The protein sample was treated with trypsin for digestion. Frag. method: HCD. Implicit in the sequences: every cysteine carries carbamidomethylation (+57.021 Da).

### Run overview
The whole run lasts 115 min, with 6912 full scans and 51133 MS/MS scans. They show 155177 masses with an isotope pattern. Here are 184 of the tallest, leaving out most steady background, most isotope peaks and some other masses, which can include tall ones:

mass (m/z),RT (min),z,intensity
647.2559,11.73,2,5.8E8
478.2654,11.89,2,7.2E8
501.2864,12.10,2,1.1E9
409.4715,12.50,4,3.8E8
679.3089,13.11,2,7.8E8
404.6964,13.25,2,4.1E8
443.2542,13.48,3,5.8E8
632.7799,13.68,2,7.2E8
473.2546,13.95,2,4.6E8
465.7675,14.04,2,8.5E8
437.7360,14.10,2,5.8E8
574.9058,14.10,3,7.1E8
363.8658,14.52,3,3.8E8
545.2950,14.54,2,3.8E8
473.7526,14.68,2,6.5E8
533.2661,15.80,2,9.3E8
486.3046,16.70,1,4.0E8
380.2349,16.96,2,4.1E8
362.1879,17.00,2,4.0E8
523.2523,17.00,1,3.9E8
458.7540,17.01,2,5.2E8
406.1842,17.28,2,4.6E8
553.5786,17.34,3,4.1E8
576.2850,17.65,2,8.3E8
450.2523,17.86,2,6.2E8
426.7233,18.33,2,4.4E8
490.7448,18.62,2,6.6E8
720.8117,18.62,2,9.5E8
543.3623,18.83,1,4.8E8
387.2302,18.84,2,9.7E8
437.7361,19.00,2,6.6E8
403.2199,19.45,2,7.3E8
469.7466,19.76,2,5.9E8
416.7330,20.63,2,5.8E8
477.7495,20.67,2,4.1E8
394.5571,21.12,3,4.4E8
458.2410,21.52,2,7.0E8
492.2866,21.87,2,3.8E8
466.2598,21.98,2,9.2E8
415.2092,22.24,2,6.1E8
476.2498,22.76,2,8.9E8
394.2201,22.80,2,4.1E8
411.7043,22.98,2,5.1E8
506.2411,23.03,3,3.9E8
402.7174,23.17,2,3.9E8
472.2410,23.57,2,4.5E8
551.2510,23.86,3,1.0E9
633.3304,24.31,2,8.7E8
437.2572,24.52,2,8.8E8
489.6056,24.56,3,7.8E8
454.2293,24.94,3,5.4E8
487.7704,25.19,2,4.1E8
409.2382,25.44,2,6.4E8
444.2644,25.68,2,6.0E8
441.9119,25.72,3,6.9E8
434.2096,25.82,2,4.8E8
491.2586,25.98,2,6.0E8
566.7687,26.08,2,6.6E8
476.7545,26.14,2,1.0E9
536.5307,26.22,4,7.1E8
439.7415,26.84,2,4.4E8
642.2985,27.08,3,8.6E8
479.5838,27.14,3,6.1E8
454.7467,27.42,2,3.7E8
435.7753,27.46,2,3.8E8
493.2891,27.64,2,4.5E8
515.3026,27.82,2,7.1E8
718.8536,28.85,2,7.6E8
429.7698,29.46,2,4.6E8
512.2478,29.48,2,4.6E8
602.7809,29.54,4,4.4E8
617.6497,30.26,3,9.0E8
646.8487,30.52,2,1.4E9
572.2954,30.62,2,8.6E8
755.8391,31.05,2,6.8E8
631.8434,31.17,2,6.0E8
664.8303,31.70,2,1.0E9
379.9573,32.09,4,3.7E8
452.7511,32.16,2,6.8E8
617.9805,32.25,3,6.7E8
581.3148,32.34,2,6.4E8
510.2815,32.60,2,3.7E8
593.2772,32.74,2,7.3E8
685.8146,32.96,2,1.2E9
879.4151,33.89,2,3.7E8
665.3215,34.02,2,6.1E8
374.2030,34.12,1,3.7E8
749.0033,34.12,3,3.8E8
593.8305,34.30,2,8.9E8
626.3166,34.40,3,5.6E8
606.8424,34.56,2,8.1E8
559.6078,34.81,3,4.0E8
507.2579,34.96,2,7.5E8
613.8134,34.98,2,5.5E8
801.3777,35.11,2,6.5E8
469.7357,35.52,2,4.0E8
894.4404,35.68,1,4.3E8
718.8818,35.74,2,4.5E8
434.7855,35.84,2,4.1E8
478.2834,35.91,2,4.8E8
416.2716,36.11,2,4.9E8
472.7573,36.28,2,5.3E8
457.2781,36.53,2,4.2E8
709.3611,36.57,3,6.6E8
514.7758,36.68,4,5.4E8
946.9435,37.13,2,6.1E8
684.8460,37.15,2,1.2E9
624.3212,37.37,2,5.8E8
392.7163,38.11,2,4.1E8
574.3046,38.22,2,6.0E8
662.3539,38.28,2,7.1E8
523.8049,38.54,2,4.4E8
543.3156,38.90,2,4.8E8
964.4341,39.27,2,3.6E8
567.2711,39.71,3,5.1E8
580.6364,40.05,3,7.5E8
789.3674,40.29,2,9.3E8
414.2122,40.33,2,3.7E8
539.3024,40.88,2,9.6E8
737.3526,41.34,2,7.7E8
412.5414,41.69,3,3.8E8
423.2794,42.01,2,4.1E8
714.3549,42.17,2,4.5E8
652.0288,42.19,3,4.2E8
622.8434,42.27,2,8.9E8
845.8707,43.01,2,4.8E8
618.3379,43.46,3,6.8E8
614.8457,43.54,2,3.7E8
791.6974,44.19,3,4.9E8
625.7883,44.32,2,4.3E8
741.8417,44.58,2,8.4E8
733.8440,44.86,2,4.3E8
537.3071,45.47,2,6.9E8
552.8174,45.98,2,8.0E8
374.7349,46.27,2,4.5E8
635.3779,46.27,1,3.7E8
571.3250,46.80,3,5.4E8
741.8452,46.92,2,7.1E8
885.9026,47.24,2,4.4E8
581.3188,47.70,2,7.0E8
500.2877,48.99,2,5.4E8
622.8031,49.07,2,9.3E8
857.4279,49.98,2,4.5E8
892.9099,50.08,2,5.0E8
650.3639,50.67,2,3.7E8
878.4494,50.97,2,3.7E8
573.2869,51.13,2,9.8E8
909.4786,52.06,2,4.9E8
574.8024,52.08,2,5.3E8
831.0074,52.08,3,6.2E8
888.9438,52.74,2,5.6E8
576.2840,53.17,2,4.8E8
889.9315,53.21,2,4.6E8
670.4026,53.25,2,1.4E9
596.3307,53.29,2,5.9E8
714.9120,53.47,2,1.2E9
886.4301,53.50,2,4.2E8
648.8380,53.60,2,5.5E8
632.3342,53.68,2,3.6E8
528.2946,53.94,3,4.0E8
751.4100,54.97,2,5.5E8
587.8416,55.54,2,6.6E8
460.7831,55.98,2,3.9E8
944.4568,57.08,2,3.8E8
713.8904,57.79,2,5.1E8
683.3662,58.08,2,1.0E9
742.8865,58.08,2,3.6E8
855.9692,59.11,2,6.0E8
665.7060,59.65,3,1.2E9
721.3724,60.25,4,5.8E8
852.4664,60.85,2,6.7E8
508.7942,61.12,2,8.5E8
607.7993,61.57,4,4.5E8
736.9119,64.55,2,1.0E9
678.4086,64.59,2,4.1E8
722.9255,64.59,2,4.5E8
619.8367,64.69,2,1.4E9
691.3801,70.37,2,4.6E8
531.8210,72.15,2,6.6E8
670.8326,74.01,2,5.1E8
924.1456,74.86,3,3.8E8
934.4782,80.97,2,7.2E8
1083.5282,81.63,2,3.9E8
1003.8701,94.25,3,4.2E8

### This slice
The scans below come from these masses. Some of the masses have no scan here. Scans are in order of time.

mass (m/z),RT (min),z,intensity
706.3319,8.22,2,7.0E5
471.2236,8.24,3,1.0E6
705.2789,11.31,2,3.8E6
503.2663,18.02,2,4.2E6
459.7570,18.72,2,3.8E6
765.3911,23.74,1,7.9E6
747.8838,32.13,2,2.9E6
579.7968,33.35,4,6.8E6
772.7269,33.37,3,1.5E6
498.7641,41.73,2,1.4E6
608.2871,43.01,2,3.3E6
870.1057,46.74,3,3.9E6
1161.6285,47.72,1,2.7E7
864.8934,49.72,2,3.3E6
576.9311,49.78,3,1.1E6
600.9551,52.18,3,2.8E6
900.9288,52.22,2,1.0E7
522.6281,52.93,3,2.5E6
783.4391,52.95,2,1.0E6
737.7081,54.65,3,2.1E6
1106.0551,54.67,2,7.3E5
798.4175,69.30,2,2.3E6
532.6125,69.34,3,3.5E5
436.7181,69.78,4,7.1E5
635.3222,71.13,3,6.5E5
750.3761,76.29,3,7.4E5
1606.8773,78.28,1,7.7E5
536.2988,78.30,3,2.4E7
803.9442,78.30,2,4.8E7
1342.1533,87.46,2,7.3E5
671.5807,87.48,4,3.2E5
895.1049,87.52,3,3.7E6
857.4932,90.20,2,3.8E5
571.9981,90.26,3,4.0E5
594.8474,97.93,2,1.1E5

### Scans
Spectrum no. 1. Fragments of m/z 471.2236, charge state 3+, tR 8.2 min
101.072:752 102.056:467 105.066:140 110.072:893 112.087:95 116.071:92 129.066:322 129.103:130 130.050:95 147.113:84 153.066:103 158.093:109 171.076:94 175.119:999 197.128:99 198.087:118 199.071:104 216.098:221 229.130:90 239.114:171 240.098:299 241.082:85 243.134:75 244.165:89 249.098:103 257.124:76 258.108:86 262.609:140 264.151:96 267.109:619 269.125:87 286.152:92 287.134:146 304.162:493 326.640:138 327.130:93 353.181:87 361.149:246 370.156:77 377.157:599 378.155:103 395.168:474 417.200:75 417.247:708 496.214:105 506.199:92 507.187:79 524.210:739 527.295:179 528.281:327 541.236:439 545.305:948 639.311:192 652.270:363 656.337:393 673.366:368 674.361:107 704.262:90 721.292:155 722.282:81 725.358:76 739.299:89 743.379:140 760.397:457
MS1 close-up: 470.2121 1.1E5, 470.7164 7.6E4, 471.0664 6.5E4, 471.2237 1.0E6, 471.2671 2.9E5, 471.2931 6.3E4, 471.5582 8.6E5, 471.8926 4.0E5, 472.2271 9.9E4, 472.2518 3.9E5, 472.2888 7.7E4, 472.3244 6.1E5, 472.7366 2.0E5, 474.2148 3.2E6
Peak assignments:
ion	m/z
y1 +R	175.12
y2 +E	304.16
y3 +L	417.25
y4 +Q	545.31
y5 +Q	673.37
y6 +S	760.40
b2 +HE	267.11
b3 +Q	395.17
b3^2+	198.09
b4 +E	524.21
b4^2+	262.61
b5 +Q	652.27
b5^2+	326.64
b6 +S	739.30
b6^2+	370.16
y1-17	158.09
y2-18	286.15
y2-17	287.13
y4-18	527.30
y4-17	528.28
y4-18^2+	264.15
y5-17	656.34
b2-18	249.10
b3-18	377.16
b4-18	506.20
b4-17	507.19
b6-18	721.29
b6-17	722.28
b6-18^2+	361.15
a2	239.11
a4	496.21
QS internal	216.10
QQ-28 internal	229.13
EQ-18 internal	240.10
LE internal	243.13
QQ internal	257.12
EQ internal	258.11
immonium Q	101.07
immonium E	102.06
immonium H	110.07
immonium R-17	112.09
Assignment: HEQEQSQQLER (confidence 0.99)

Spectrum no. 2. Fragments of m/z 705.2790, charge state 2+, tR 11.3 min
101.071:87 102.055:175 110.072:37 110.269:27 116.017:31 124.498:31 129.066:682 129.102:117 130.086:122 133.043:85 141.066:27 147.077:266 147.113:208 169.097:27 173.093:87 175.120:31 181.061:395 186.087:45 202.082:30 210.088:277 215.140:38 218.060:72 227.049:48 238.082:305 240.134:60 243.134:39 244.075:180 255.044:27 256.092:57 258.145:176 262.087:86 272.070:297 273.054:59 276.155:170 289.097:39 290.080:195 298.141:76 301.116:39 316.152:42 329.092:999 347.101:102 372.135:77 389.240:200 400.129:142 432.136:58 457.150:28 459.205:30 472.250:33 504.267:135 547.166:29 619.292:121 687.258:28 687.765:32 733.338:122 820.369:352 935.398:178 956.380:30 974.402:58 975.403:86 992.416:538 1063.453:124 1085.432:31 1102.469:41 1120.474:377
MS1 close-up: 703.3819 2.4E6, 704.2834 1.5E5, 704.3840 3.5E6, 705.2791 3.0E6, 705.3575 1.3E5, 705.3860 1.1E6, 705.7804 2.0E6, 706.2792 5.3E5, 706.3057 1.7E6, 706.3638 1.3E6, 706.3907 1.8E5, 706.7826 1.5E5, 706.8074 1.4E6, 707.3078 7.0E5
Peak assignments:
ion	m/z
y1 +K	147.11
y2 +E	276.16
y3 +L	389.24
y4 +D	504.27
y5 +D	619.29
y6 +N	733.34
y7 +S	820.37
y8 +D	935.40
y9 +G	992.42
y10 +A	1063.45
y11 +G	1120.47
b2 +EC	290.08
b3 +G	347.10
y1-18	129.10
y1-17	130.09
y2-18	258.15
y9-18	974.40
y11-18	1102.47
b2-18	272.07
b3-18	329.09
b4-18	400.13
b5-18	457.15
a1	102.06
a2	262.09
GA-28 internal	101.07
GA internal	129.07
GAG internal	186.09
SN internal	202.08
LE-28 internal	215.14
CG internal	218.06
LE internal	243.13
CGA internal	289.10
GAGD internal	301.12
DSND internal	432.14
immonium C(cam)	133.04
Assignment: ECGAGDSNDDLEK (confidence 0.99)

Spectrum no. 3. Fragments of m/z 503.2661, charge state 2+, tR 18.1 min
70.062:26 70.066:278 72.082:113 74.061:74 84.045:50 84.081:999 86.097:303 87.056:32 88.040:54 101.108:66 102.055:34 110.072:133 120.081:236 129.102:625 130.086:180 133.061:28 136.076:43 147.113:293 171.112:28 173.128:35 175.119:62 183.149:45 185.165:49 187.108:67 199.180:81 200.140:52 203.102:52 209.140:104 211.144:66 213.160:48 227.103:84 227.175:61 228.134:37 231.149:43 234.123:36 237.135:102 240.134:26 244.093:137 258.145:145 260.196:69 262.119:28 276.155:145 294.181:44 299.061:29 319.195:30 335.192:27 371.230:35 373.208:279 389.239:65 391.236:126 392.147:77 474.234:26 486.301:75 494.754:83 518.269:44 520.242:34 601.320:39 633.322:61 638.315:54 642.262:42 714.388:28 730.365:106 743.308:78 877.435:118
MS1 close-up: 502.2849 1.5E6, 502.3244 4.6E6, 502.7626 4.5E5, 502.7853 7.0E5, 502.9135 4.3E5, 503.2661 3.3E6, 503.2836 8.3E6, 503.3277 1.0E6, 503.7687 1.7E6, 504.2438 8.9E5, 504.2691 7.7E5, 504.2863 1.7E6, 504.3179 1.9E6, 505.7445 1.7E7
Peak assignments:
ion	m/z
y1 +K	147.11
y2 +E	276.16
y3 +P	373.21
y4 +L	486.30
y5 +D	601.32
y7 +FE	877.44
b4	520.24
b5 +L	633.32
b6 +P	730.37
y1-18	129.10
y1-17	130.09
y2-18	258.15
a1	101.11
parent-17^2+	494.75
FED internal	392.15
immonium P	70.07
immonium E-18	84.05
immonium K-17	84.08
immonium L/I	86.10
immonium D	88.04
immonium E	102.06
immonium F	120.08
Assignment: KFEDLPEK (confidence 0.99)

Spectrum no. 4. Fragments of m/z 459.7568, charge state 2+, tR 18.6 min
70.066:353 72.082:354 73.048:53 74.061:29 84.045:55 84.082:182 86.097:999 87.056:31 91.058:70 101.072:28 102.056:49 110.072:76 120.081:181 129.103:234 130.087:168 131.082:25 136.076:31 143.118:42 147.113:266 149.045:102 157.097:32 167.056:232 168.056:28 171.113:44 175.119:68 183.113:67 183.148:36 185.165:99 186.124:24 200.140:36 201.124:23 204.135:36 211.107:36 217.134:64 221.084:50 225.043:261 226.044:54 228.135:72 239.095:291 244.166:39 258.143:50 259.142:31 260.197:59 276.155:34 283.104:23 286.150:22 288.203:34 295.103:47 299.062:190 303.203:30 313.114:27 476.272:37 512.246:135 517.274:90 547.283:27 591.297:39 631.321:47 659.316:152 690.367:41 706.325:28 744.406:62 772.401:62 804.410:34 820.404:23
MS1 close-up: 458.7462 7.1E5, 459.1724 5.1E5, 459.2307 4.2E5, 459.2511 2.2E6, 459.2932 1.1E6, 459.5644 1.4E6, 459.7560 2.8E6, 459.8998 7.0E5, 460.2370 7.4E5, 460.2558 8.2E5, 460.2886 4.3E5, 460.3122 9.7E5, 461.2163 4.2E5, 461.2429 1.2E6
Peak assignments:
ion	m/z
y1 +K	147.11
y2 +L	260.20
b2 +RE	286.15
b4 +PE	512.25
b5 +F	659.32
b6 +L	772.40
y1-18	129.10
y1-17	130.09
a5	631.32
a6	744.41
immonium P	70.07
immonium E-18	84.05
immonium K-17	84.08
immonium L/I	86.10
immonium E	102.06
immonium F	120.08
Assignment: REPEFLK (confidence 0.90)

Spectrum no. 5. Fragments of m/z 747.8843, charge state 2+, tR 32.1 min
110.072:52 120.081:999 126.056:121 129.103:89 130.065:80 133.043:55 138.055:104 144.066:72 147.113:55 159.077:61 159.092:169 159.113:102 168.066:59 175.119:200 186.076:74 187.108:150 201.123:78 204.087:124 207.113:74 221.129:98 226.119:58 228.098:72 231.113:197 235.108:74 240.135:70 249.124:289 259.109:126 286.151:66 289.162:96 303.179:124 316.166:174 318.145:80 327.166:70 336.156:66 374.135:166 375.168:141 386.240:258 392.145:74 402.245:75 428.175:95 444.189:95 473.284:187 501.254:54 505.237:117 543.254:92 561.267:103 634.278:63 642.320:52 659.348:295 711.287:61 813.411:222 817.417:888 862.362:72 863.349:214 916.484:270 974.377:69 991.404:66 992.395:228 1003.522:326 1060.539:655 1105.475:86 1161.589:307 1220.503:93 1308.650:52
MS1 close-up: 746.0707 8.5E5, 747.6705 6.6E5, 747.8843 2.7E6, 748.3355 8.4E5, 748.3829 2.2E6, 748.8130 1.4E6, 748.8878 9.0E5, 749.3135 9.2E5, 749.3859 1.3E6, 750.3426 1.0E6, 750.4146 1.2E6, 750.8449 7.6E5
Peak assignments:
ion	m/z
y1 +R	175.12
y2 +Q	303.18
y3 +V	402.25
y4 +A	473.28
y6 +GE	659.35
y8 +AS	817.42
y9 +V	916.48
y10 +S	1003.52
y11 +G	1060.54
y12 +T	1161.59
y13 +F	1308.65
b2 +VS	187.11
y2-17	286.15
y6-17	642.32
b3-18	316.17
b6-18	561.27
a2	159.11
TG internal	159.08
SF-28 internal	207.11
FT-28 internal	221.13
FT-18 internal	231.11
SF internal	235.11
FT internal	249.12
SFT-18 internal	318.15
SFT internal	336.16
immonium F	120.08
Assignment: VSFTGSVASGEAVQR (confidence 0.99)

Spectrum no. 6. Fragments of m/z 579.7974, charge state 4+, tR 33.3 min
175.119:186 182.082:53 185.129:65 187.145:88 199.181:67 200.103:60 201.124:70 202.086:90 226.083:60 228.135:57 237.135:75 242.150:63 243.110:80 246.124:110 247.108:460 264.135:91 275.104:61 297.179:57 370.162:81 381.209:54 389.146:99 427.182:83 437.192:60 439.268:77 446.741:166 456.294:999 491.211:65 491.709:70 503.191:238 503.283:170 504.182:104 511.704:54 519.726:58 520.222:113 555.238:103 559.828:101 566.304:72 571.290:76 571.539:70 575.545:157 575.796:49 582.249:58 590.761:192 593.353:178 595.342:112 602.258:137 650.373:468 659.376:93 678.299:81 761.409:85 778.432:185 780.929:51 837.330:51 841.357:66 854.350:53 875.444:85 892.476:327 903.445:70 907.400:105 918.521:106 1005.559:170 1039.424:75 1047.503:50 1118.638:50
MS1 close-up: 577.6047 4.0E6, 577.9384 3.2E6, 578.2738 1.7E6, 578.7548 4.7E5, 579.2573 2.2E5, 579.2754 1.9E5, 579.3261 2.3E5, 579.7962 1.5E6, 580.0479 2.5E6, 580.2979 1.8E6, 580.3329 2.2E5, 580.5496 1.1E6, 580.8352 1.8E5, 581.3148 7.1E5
Peak assignments:
ion	m/z
y1 +R	175.12
y4 +PAI	456.29
y5 +H	593.35
y5^2+	297.18
y6 +G	650.37
y7 +Q	778.43
y8 +N	892.48
y8^2+	446.74
y9 +L	1005.56
y9^2+	503.28
y10 +L	1118.64
y10^2+	559.83
y11^2+ +A	595.34
y13^2+ +GA	659.38
y16^3+ +HNQ	566.30
y4-17	439.27
y7-17	761.41
y7-17^2+	381.21
y8-17	875.44
b2-17	275.10
b3-17	389.15
b4-18	503.19
b5-18	602.26
b6-18^2+	370.16
b7-17	854.35
b7-18^2+	427.18
b8-18^2+	491.21
b8-17^2+	491.71
b9-17	1039.42
b9-18^2+	519.73
b10-18^2+	555.24
b11-18^2+	590.76
a2	264.14
AL internal	185.13
GAA internal	200.10
LN internal	228.14
VH internal	237.14
NQ internal	243.11
HNQG internal	437.19
Assignment: QYNDVHNQGAALLNQGHPAIR (confidence 0.99)

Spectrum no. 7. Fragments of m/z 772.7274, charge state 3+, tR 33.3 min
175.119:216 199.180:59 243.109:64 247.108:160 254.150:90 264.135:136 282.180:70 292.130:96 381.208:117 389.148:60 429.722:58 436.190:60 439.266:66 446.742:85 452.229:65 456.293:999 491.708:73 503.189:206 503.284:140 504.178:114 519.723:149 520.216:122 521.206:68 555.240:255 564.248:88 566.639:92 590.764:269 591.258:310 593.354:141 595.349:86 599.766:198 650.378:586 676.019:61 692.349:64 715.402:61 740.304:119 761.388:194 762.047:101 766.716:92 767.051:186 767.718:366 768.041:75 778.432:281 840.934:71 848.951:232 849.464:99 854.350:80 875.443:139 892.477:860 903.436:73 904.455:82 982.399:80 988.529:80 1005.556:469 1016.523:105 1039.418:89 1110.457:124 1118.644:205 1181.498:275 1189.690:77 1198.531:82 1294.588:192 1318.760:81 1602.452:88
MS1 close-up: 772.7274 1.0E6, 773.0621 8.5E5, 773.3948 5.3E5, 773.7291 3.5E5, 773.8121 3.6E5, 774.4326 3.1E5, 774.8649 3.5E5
The same neutral mass as scan 6, in a different charge state and at about the same time. The peaks in common include that scan's y6, y7, y8, y8^2+, y9, y9^2+, y10 and y11^2+.
Peak assignments:
ion	m/z
y1 +R	175.12
y4 +PAI	456.29
y5 +H	593.35
y6 +G	650.38
y7 +Q	778.43
y8 +N	892.48
y8^2+	446.74
y9 +L	1005.56
y9^2+	503.28
y10 +L	1118.64
y11 +A	1189.69
y11^2+	595.35
y16^2+	848.95
b2 +QY	292.13
b4 +ND	521.21
b7^2+ +VHN	436.19
b10^2+ +QGA	564.25
b11 +A	1198.53
b11^2+	599.77
y4-17	439.27
y7-17^2+	381.21
y8-17	875.44
y9-17	988.53
b3-17	389.15
b4-18	503.19
b4-17	504.18
b6-17	740.30
b7-17	854.35
b8-17	982.40
b8-17^2+	491.71
b9-17	1039.42
b9-18^2+	519.72
b9-17^2+	520.22
b10-17	1110.46
b10-18^2+	555.24
b11-17	1181.50
b11-18^2+	590.76
b11-17^2+	591.26
b12-17	1294.59
a2	264.14
parent-18^3+	766.72
parent-17^3+	767.05
NQ internal	243.11
PAI internal	282.18
Assignment: QYNDVHNQGAALLNQGHPAIR (confidence 0.99)

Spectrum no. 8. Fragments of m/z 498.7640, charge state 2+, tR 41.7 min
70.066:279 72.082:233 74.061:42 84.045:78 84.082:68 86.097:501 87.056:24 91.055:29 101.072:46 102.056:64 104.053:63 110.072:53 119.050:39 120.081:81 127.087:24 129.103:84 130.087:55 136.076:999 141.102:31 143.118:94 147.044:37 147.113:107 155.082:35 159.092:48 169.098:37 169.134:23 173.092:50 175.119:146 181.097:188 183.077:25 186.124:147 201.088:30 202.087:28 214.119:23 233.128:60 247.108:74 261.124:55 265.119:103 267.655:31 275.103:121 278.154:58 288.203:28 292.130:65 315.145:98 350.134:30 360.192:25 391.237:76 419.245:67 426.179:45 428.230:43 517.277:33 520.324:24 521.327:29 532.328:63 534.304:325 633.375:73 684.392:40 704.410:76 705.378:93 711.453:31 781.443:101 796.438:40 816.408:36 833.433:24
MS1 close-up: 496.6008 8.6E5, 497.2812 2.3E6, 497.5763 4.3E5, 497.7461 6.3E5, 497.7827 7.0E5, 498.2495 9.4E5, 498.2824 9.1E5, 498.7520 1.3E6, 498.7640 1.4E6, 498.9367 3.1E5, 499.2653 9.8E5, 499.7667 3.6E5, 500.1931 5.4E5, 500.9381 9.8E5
Peak assignments:
ion	m/z
y1 +R	175.12
y2 +L	288.20
y3 +M	419.25
y4 +L	532.33
y5 +T	633.38
y6 +Y	796.44
b2 +EA	201.09
b2-18	183.08
a1	102.06
a2	173.09
immonium T	74.06
immonium E-18	84.05
immonium L/I	86.10
immonium M	104.05
immonium Y	136.08
Assignment: EAYTLMLR (confidence 0.90)

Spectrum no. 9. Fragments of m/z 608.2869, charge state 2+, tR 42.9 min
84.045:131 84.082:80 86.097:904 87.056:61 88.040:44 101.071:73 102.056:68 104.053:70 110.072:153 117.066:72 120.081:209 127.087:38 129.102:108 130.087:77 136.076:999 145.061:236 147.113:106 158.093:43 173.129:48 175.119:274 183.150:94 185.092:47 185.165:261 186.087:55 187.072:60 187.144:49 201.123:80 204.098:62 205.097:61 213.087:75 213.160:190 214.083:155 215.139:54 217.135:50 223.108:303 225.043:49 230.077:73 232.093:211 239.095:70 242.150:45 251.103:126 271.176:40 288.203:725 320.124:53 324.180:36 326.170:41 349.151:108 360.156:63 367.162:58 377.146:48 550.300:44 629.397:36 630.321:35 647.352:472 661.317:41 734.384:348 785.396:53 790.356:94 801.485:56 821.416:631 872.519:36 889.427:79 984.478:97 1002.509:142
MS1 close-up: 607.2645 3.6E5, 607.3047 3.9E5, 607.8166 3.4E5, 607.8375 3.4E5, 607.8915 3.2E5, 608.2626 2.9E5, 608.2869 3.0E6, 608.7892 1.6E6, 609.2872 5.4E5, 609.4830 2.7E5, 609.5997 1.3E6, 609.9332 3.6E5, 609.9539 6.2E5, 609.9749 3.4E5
Peak assignments:
ion	m/z
y1 +R	175.12
y2 +L	288.20
y4 +FD	550.30
y5 +P	647.35
y5^2+	324.18
y6 +S	734.38
y7 +S	821.42
y8 +Y	984.48
b2 +SG	145.06
b3 +S	232.09
y1-17	158.09
y2-17	271.18
y5-17	630.32
b3-18	214.08
b4-18	377.15
a2	117.07
a3	204.10
SP internal	185.09
SY-28 internal	223.11
SY internal	251.10
PFD internal	360.16
immonium L/I	86.10
immonium D	88.04
immonium F	120.08
immonium Y	136.08
Assignment: SGSYSSPFDLR (confidence 0.99)
Likely co-fragmented peptide: IVLVEEDLER, 2+, precursor 607.84. Ions: b2 213.16, y5 661.32, y6 790.36, y7 889.43, y8 1002.51

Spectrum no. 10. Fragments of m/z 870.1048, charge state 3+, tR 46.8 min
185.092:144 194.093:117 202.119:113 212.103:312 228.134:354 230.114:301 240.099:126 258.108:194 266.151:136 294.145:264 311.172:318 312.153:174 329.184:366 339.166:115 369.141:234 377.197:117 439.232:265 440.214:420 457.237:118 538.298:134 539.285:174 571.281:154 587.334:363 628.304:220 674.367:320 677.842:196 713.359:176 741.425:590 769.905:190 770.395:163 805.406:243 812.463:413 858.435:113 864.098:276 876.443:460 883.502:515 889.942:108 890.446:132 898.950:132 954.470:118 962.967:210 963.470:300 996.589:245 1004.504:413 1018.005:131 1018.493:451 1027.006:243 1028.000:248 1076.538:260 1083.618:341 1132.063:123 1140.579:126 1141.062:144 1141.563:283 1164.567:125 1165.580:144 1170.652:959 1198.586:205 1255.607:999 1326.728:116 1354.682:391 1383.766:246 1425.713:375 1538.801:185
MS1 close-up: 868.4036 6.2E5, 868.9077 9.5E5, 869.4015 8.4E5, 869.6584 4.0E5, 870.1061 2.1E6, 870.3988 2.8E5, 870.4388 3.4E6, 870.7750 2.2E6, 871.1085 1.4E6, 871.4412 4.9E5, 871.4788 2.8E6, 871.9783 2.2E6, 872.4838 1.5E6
Peak assignments:
ion	m/z
y3 +MAR	377.20
y5 +PI	587.33
y6 +S	674.37
y7 +M	805.41
y8 +A	876.44
y9 +Q	1004.50
y10 +H	1141.56
y10^2+	571.28
y11 +G	1198.59
y12 +G	1255.61
y12^2+	628.30
y13 +V	1354.68
y13^2+	677.84
y14 +A	1425.71
y14^2+	713.36
y15 +L	1538.80
y15^2+	769.91
y18^2+ +EQE	962.97
y19^2+ +Q	1027.01
y20^2+ +V	1076.54
y21^2+ +Q	1140.58
b2 +QT	230.11
b3 +V	329.18
b4 +Q	457.24
y8-18	858.44
y17-17^2+	889.94
y18-17^2+	954.47
y19-18^2+	1018.01
y19-17^2+	1018.49
y21-17^2+	1132.06
b2-18	212.10
b3-18	311.17
b3-17	312.15
b4-18	439.23
b4-17	440.21
b5-18	538.30
b5-17	539.29
b10-18	1165.58
a2	202.12
parent-18^3+	864.10
SP internal	185.09
VQ internal	228.13
QE-18 internal	240.10
QE internal	258.11
y17-17^2+ 13C	890.45
y18^2+ 13C	963.47
Assignment: QTVQVQEQELAVGGHQAMSPIMAR (confidence 0.99)

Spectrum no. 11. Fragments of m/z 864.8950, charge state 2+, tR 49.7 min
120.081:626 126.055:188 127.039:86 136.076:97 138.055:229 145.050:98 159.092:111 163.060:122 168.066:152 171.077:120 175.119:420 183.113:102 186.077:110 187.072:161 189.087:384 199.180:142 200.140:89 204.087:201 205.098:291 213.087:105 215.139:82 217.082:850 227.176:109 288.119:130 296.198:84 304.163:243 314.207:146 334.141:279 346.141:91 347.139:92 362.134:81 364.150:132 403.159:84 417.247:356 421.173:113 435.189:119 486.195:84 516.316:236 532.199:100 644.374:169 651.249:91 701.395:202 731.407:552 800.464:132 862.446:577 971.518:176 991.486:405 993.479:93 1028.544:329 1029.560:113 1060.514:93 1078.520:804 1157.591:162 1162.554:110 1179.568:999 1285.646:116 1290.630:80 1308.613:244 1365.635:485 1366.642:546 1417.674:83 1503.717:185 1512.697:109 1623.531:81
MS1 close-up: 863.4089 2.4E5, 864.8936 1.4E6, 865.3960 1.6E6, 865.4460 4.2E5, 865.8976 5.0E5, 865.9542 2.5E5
Peak assignments:
ion	m/z
y1 +R	175.12
y2 +E	304.16
y3 +L	417.25
y4 +V	516.32
y5 +Q	644.37
y6 +S	731.41
y7 +M	862.45
y8 +E	991.49
y9 +S	1078.52
y10 +T	1179.57
y11 +E	1308.61
y12 +G	1365.64
y13 +F	1512.70
b2 +SE	217.08
b3 +F	364.15
b4 +G	421.17
y9-18	1060.51
b3-18	346.14
b4-18	403.16
b5-18	532.20
a2	189.09
GE internal	187.07
FG internal	205.10
GET internal	288.12
EFG internal	334.14
MSQ internal	347.14
FGET internal	435.19
immonium F	120.08
y12 13C	1366.64
Assignment: SEFGETSEMSQVLER (confidence 0.99)

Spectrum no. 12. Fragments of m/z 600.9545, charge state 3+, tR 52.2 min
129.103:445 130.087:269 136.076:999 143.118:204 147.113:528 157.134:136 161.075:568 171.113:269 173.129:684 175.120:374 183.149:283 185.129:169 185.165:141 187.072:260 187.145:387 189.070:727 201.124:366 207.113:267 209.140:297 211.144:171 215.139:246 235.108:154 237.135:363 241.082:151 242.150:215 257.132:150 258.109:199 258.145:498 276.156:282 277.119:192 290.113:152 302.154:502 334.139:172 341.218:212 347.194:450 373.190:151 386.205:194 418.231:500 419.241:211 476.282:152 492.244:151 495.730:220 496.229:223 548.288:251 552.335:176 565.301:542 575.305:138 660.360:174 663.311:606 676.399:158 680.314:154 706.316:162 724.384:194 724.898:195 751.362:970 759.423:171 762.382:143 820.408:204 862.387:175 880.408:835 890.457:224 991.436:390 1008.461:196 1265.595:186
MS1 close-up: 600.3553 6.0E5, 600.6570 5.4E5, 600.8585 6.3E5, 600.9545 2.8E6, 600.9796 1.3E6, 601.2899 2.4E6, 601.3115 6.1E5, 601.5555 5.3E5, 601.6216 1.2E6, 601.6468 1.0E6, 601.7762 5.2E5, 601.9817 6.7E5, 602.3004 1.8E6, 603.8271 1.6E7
Peak assignments:
ion	m/z
y1 +K	147.11
y2 +E	276.16
y3 +A	347.19
y4 +A	418.23
y5 +F	565.30
y7 +GE	751.36
y8 +E	880.41
y9 +Q	1008.46
y12 +SGL	1265.60
b2 +GM	189.07
b3 +L	302.15
b4 +A	373.19
b7 +YSG	680.31
y1-18	129.10
y1-17	130.09
y2-18	258.15
y9-17	991.44
y9-18^2+	495.73
y9-17^2+	496.23
a2	161.08
GL-28 internal	143.12
LA-28 internal	157.13
GL internal	171.11
LA internal	185.13
EG internal	187.07
AY-28 internal	207.11
AY internal	235.11
LQ internal	242.15
QE internal	258.11
EF internal	277.12
GEF internal	334.14
SGLQ internal	386.21
immonium Y	136.08
Assignment: GMLAYSGLQEGEFAAEK (confidence 0.99)

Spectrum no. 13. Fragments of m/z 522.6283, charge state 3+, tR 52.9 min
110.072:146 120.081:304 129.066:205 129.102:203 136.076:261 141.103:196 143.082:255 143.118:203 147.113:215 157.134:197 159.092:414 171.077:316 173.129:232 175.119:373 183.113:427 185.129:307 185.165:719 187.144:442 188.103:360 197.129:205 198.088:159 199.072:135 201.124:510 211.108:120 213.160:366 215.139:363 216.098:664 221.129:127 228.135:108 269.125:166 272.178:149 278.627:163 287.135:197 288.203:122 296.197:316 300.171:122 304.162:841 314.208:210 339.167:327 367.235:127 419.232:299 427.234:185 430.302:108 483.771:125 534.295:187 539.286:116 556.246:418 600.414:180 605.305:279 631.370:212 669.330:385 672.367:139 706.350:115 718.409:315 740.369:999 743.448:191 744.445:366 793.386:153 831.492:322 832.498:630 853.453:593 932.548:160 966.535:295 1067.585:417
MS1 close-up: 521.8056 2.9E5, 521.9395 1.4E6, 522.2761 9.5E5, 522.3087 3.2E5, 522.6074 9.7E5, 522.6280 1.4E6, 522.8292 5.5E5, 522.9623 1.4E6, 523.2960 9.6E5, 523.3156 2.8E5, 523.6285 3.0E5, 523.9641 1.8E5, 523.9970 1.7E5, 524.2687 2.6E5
Peak assignments:
ion	m/z
y1 +R	175.12
y2 +E	304.16
y4 +HD	556.25
y4^2+	278.63
y5 +L	669.33
y6 +A	740.37
y7 +I	853.45
y7^2+	427.23
y8 +L	966.54
y8^2+	483.77
y9 +T	1067.59
y9^2+	534.30
b2 +NT	216.10
b3 +A	287.14
y11-18^2+	631.37
b2-18	198.09
b2-17	199.07
b3-18	269.13
a2	188.10
LVT-18 internal	296.20
LVT internal	314.21
immonium H	110.07
Assignment: NTALVTLIALHDER (confidence 0.99)

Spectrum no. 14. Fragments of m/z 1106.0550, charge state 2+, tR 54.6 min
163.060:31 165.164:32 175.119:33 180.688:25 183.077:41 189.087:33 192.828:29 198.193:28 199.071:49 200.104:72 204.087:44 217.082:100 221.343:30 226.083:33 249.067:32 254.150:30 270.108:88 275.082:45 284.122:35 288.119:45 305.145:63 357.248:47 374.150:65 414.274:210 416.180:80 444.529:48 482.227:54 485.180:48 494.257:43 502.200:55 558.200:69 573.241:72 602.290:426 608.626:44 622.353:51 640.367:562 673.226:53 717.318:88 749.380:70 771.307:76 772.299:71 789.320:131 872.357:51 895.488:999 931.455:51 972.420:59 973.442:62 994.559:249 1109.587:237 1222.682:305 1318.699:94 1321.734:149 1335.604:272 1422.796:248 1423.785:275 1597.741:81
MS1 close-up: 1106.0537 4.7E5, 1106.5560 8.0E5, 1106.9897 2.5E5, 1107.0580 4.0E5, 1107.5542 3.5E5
Peak assignments:
ion	m/z
y3 +PLK	357.25
y4 +G	414.27
y6 +PE	640.37
y9 +PGT	895.49
y10 +V	994.56
y11 +D	1109.59
y12 +L	1222.68
y13 +V	1321.73
y14 +T	1422.80
b2 +DT	217.08
b3 +A	288.12
b4 +Q	416.18
b7 +CNV	789.32
y6-18	622.35
b2-18	199.07
b3-18	270.11
b5-18	558.20
b6-17	673.23
b7-18	771.31
b7-17	772.30
b8-18	872.36
b9-17	972.42
a2	189.09
AQ internal	200.10
VPG internal	254.15
CN internal	275.08
PEG internal	284.12
CNV internal	374.15
PGTPE internal	482.23
Assignment: DTAQCNVTVLDVPGTPEGPLK (confidence 0.99)

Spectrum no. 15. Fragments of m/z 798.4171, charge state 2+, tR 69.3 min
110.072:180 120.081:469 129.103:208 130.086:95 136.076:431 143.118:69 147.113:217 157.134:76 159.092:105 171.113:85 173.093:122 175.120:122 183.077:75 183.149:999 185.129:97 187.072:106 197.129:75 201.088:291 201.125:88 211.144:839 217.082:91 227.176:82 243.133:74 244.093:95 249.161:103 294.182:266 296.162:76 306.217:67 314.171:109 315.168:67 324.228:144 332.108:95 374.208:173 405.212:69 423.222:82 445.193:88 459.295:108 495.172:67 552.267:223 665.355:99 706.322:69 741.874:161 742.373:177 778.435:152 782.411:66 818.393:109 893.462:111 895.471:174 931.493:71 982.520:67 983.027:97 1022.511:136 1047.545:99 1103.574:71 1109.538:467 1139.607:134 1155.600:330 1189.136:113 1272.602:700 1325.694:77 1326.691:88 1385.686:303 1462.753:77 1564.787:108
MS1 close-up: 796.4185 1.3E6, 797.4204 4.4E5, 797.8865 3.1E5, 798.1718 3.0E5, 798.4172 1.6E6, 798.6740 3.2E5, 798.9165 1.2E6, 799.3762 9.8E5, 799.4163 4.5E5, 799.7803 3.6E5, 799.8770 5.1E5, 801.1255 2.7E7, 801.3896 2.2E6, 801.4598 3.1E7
Peak assignments:
ion	m/z
y1 +K	147.11
y2 +F	294.18
y3 +E	423.22
y4 +E	552.27
y5 +I	665.36
y6 +L	778.44
y7 +D	893.46
y8 +E	1022.51
y9 +S	1109.54
y10 +Y	1272.60
y11 +I	1385.69
y12^2+ +P	741.87
b2 +LP	211.14
b3 +I	324.23
b7	818.39
y1-18	129.10
y1-17	130.09
y3-18	405.21
b3-18	306.22
b10-18	1155.60
a2	183.15
SE internal	217.08
LI internal	227.18
IE internal	243.13
SED internal	332.11
PIY internal	374.21
SEDL internal	445.19
YSED internal	495.17
immonium F	120.08
immonium Y	136.08
y12^2+ 13C	742.37
Assignment: LPIYSEDLIEEFK (confidence 0.99)

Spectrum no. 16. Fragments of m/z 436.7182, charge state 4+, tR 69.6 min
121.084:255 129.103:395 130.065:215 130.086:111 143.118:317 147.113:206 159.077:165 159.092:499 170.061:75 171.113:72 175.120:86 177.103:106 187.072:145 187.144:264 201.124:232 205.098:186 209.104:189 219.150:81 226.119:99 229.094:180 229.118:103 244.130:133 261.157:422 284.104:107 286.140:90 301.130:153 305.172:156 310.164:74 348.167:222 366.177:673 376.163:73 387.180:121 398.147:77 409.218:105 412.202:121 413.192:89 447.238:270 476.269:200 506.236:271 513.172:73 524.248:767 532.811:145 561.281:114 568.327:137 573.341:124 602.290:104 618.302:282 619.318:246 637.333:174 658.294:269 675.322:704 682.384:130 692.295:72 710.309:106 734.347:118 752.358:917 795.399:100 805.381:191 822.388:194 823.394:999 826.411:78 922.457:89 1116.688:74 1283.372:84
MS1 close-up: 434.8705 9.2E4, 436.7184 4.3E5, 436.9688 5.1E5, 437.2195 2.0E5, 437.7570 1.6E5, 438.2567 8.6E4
Peak assignments:
ion	m/z
y1 +K	147.11
y2 +N	261.16
y3 +W	447.24
y4 +N	561.28
y5 +G	618.30
y6 +G	675.32
y7 +F	822.39
b2 +DL	229.12
b3 +H	366.18
b5 +AS	524.25
b6 +L	637.33
b7 +D	752.36
b8 +A	823.39
b8^2+	412.20
b9 +V	922.46
y1-18	129.10
y1-17	130.09
y2-17	244.13
y6-17	658.29
y11-17^2+	602.29
b3-18	348.17
b5-18	506.24
b6-18	619.32
b6-18^2+	310.16
b7-18	734.35
b8-18	805.38
a2	201.12
a8	795.40
AV-28 internal	143.12
AS internal	159.08
AV internal	171.11
FG-28 internal	177.10
DA internal	187.07
FG internal	205.10
HA internal	209.10
GGN internal	229.09
DAV internal	286.14
NW internal	301.13
FGGN internal	376.16
LHAS internal	409.22
immonium W	159.09
Assignment: DLHASLDAVFGGNWNK (confidence 0.99)

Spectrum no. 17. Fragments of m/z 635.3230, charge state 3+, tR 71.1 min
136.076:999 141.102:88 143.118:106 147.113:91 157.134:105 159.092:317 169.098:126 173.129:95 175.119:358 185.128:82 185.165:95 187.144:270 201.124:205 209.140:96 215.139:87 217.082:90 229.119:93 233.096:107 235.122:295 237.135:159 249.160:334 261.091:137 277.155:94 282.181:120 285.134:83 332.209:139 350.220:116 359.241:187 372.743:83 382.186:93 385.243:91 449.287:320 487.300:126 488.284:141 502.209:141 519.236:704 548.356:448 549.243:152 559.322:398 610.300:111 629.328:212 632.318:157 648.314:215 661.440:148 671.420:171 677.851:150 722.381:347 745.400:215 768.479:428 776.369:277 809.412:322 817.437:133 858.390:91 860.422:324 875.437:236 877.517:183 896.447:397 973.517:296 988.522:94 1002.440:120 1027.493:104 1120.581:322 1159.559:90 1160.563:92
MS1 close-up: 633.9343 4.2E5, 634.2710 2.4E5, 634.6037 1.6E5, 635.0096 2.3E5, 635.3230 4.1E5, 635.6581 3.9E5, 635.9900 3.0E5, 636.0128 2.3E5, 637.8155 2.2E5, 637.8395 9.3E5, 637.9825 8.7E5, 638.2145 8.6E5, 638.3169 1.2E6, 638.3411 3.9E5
Peak assignments:
ion	m/z
y1 +R	175.12
y4 +PSC	519.24
y5 +L	632.32
y6 +L	745.40
y7 +D	860.42
y8 +I	973.52
y9 +F	1120.58
y10^2+ +H	629.33
y11^2+ +P	677.85
b2 +IY	277.16
b9	1159.56
y4-17	502.21
a2	249.16
PHF internal	382.19
PHFID internal	610.30
immonium Y	136.08
immonium W	159.09
b9 13C	1160.56
Assignment: IYWSPHFIDLLPSCR (confidence 0.99)
Likely co-fragmented peptide: HVLVVLTDMSSYAEALR, 3+, precursor 635.34. Ions: b2 237.14, b3 350.22, y3 359.24, b4 449.29, y4 488.28, b5 548.36, y5 559.32, b6 661.44, y6 722.38, y7 809.41, b8 877.52, y8 896.45, y9 1027.49

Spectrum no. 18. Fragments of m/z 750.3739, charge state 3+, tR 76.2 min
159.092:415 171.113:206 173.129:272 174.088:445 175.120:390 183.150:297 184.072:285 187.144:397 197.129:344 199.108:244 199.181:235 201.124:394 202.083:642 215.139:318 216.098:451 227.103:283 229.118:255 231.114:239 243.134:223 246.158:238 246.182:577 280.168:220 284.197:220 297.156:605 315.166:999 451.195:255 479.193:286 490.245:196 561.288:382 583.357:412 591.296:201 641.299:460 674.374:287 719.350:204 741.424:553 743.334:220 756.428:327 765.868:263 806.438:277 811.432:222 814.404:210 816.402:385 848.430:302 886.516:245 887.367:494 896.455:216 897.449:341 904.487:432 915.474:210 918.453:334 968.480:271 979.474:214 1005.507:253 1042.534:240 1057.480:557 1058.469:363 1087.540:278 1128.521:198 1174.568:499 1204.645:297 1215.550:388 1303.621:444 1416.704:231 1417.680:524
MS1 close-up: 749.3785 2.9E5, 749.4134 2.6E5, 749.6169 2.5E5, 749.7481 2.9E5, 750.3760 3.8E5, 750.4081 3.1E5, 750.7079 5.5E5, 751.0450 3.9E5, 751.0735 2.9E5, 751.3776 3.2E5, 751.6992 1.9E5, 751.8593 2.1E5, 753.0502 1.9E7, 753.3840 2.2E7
Peak assignments:
ion	m/z
y2 +VK	246.18
y5 +AED	561.29
y6 +L	674.37
y7 +H	811.43
y9 +FE	1087.54
y10 +S	1174.57
y11 +E	1303.62
y12 +L	1416.70
y14^2+ +SQ	816.40
y16^2+ +GF	918.45
b2 +NS	202.08
b3 +I	315.17
b2-18	184.07
b3-18	297.16
a2	174.09
Assignment: NSIVGFSQLESFEHLAEDVK (confidence 0.99)

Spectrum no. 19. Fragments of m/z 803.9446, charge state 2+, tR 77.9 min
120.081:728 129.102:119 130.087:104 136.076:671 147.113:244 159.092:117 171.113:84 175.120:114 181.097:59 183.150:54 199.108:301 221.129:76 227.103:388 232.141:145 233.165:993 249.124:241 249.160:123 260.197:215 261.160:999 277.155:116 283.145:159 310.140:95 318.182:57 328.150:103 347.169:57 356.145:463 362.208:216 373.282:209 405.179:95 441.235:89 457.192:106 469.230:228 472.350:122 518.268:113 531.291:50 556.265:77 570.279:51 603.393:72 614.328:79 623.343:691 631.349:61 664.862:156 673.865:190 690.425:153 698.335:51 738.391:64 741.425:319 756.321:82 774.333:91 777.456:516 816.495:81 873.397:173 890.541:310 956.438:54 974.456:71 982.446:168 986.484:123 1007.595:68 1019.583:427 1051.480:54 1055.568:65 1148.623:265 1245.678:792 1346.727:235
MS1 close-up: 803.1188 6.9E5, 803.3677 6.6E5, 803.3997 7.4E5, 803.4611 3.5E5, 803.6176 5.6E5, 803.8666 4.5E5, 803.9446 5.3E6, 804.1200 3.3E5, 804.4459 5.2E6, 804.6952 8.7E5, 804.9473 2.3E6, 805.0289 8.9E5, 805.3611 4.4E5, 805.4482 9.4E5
Peak assignments:
ion	m/z
y1 +K	147.11
y2 +L	260.20
y3 +L	373.28
y4 +V	472.35
y5 +M	603.39
y6 +S	690.43
y7 +S	777.46
y8 +I	890.54
y9 +E	1019.58
y10 +E	1148.62
y11 +P	1245.68
y11^2+	623.34
y12 +T	1346.73
y12^2+	673.87
b2 +IF	261.16
b3 +T	362.21
y1-18	129.10
y1-17	130.09
y12-18^2+	664.86
y13-18^2+	738.39
b9-18	986.48
a2	233.17
TP-28 internal	171.11
TP-18 internal	181.10
TP internal	199.11
FT-28 internal	221.13
PE internal	227.10
FT internal	249.12
TPE-18 internal	310.14
TPE internal	328.15
PEE internal	356.15
SSMV internal	405.18
TPEE internal	457.19
PEEI internal	469.23
PEEIS internal	556.27
immonium F	120.08
Assignment: IFTPEEISSMVLLK (confidence 0.99)

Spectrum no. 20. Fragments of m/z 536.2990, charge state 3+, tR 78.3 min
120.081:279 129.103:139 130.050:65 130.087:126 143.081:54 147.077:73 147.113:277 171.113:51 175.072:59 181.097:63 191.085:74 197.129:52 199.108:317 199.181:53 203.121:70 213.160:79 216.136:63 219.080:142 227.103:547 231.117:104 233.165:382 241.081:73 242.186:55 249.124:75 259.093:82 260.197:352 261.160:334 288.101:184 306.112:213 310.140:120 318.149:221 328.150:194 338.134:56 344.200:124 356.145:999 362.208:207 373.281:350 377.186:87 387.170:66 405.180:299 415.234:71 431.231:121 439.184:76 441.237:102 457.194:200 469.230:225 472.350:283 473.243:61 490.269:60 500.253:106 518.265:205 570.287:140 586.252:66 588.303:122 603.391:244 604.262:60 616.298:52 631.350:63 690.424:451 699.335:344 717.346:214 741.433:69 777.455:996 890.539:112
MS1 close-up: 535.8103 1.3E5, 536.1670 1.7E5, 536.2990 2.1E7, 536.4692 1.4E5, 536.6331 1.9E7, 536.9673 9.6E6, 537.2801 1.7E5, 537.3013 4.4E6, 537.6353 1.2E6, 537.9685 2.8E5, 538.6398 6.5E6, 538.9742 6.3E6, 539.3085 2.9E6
Same neutral mass as scan 19, in a different charge state and at about the same time. Recurring here: scan 19's y1, y2, y3, y4, y5, y6, y7 and y8.
Peak assignments:
ion	m/z
y1 +K	147.11
y2 +L	260.20
y3 +L	373.28
y4 +V	472.35
y5 +M	603.39
y6 +S	690.42
y7 +S	777.46
y8 +I	890.54
b2 +IF	261.16
b3 +T	362.21
b5 +PE	588.30
b6 +E	717.35
y1-18	129.10
y1-17	130.09
y2-18	242.19
b3-18	344.20
b5-18	570.29
b6-18	699.34
a2	233.17
SS-28 internal	147.08
TP-28 internal	171.11
SS internal	175.07
TP-18 internal	181.10
SM-28 internal	191.09
TP internal	199.11
MV-28 internal	203.12
VL internal	213.16
SM internal	219.08
PE internal	227.10
MV internal	231.12
EE-18 internal	241.08
FT internal	249.12
EE internal	259.09
SSM-18 internal	288.10
SSM internal	306.11
TPE-18 internal	310.14
SMV internal	318.15
TPE internal	328.15
PEE-18 internal	338.13
PEE internal	356.15
SSMV internal	405.18
SMVL internal	431.23
TPEE internal	457.19
PEEI internal	469.23
immonium F	120.08
Assignment: IFTPEEISSMVLLK (confidence 0.99)

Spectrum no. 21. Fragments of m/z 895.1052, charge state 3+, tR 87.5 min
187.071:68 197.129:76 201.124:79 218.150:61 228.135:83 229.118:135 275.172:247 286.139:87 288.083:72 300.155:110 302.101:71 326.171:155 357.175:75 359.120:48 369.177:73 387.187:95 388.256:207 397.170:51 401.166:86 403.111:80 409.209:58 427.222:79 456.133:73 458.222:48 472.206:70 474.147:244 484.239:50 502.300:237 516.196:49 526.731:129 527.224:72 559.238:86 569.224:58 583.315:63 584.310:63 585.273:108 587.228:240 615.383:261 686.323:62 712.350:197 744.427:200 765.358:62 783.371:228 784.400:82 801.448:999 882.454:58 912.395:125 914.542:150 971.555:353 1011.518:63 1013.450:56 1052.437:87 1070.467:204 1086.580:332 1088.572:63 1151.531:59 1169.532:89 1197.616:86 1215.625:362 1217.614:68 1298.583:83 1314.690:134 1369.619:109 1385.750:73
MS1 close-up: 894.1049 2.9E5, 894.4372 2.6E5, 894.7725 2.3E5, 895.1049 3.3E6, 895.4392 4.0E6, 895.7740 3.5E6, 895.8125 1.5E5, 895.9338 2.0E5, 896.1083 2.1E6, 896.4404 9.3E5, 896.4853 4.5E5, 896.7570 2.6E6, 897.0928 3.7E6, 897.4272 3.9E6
Peak assignments:
ion	m/z
y2 +AK	218.15
y3 +G	275.17
y4 +L	388.26
y5 +N	502.30
y6 +L	615.38
y7 +E	744.43
y8 +G	801.45
y9 +L	914.54
y10 +G	971.56
y11 +D	1086.58
y12 +E	1215.63
y13 +V	1314.69
b2 +ID	229.12
b3 +G	286.14
b4 +D	401.17
b5 +D	516.20
b6 +A	587.23
b9 +PVE	912.40
b10 +T	1013.45
b11 +G	1070.47
b12 +V	1169.53
b13 +E	1298.58
b14 +A	1369.62
y12-18	1197.62
b6-18	569.22
b12-18	1151.53
a2	201.12
a6	559.24
DA internal	187.07
PV internal	197.13
LN internal	228.14
DGD internal	288.08
VEA internal	300.16
DDA internal	302.10
PVE internal	326.17
ELN internal	357.18
GDDA internal	359.12
VETG internal	387.19
DGDD internal	403.11
PVET internal	427.22
PVETG internal	484.24
Assignment: IDGDDAPVETGVEAVEDGLGELNLGAK (confidence 0.99)

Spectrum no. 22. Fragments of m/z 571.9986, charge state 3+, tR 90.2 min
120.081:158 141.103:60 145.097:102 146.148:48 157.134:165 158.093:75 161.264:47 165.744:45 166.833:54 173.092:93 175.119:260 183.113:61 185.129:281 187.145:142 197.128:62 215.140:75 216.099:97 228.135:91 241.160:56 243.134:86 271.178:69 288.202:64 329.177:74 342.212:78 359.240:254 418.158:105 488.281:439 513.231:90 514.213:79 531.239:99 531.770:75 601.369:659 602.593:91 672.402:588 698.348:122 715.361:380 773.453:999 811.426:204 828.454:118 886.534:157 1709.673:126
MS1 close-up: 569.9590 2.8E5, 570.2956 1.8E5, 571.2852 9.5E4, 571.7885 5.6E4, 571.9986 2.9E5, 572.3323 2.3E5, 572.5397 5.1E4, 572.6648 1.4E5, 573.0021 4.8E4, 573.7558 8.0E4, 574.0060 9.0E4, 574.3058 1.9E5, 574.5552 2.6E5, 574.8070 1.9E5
Peak assignments:
ion	m/z
y1 +R	175.12
y2 +L	288.20
y3 +A	359.24
y4 +E	488.28
y5 +I	601.37
y6 +A	672.40
y7 +T	773.45
y8 +I	886.53
b2 +IA	185.13
b7	715.36
b8 +I	828.45
y1-17	158.09
y2-17	271.18
y3-17	342.21
b7-17	698.35
b8-17	811.43
a2	157.13
TA-28 internal	145.10
TA internal	173.09
IT-28 internal	187.15
IT-18 internal	197.13
IT internal	215.14
NT internal	216.10
LN internal	228.14
IE internal	243.13
NTSD internal	418.16
Assignment: IALNTSDIITAIEALR (confidence 0.99)

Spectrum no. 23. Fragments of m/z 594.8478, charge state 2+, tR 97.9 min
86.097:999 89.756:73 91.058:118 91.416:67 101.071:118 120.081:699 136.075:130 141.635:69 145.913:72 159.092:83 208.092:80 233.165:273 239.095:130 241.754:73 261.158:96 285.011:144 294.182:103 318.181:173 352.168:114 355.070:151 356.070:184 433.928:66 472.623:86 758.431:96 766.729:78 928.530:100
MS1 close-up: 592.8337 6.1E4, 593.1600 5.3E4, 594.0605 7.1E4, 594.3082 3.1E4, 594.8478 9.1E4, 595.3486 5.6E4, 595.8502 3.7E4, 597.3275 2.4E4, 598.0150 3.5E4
Peak assignments:
ion	m/z
y2 +FK	294.18
y6	758.43
y8 +GI	928.53
b2 +LF	261.16
b3 +G	318.18
a2	233.17
FGF internal	352.17
immonium L/I	86.10
immonium F	120.08
Assignment: LFGIFGFLFK (confidence 0.90)

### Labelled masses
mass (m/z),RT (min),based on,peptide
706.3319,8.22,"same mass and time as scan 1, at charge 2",HEQEQSQQLER
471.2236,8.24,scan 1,HEQEQSQQLER
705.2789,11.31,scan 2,ECGAGDSNDDLEK
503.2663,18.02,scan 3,KFEDLPEK
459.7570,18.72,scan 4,REPEFLK
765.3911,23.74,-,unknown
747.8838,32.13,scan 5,VSFTGSVASGEAVQR
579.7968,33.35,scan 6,QYNDVHNQGAALLNQGHPAIR
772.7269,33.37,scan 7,QYNDVHNQGAALLNQGHPAIR
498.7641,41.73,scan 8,EAYTLMLR
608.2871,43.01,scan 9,SGSYSSPFDLR
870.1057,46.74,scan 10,QTVQVQEQELAVGGHQAMSPIMAR
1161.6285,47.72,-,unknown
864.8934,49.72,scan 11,SEFGETSEMSQVLER
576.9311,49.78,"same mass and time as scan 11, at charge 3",SEFGETSEMSQVLER
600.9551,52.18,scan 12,GMLAYSGLQEGEFAAEK
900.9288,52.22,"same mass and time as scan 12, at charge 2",GMLAYSGLQEGEFAAEK
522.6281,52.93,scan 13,NTALVTLIALHDER
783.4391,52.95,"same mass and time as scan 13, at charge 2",NTALVTLIALHDER
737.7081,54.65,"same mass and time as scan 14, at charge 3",DTAQCNVTVLDVPGTPEGPLK
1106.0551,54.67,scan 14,DTAQCNVTVLDVPGTPEGPLK
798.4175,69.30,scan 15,LPIYSEDLIEEFK
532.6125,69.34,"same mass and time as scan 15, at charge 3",LPIYSEDLIEEFK
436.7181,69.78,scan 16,DLHASLDAVFGGNWNK
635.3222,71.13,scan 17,IYWSPHFIDLLPSCR
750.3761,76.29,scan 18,NSIVGFSQLESFEHLAEDVK
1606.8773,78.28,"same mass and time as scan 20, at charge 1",IFTPEEISSMVLLK
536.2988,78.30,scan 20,IFTPEEISSMVLLK
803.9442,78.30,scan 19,IFTPEEISSMVLLK
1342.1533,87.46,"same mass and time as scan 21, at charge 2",IDGDDAPVETGVEAVEDGLGELNLGAK
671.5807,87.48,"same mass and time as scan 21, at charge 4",IDGDDAPVETGVEAVEDGLGELNLGAK
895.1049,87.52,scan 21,IDGDDAPVETGVEAVEDGLGELNLGAK
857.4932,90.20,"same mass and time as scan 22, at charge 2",IALNTSDIITAIEALR
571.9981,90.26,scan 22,IALNTSDIITAIEALR
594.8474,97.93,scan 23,LFGIFGFLFK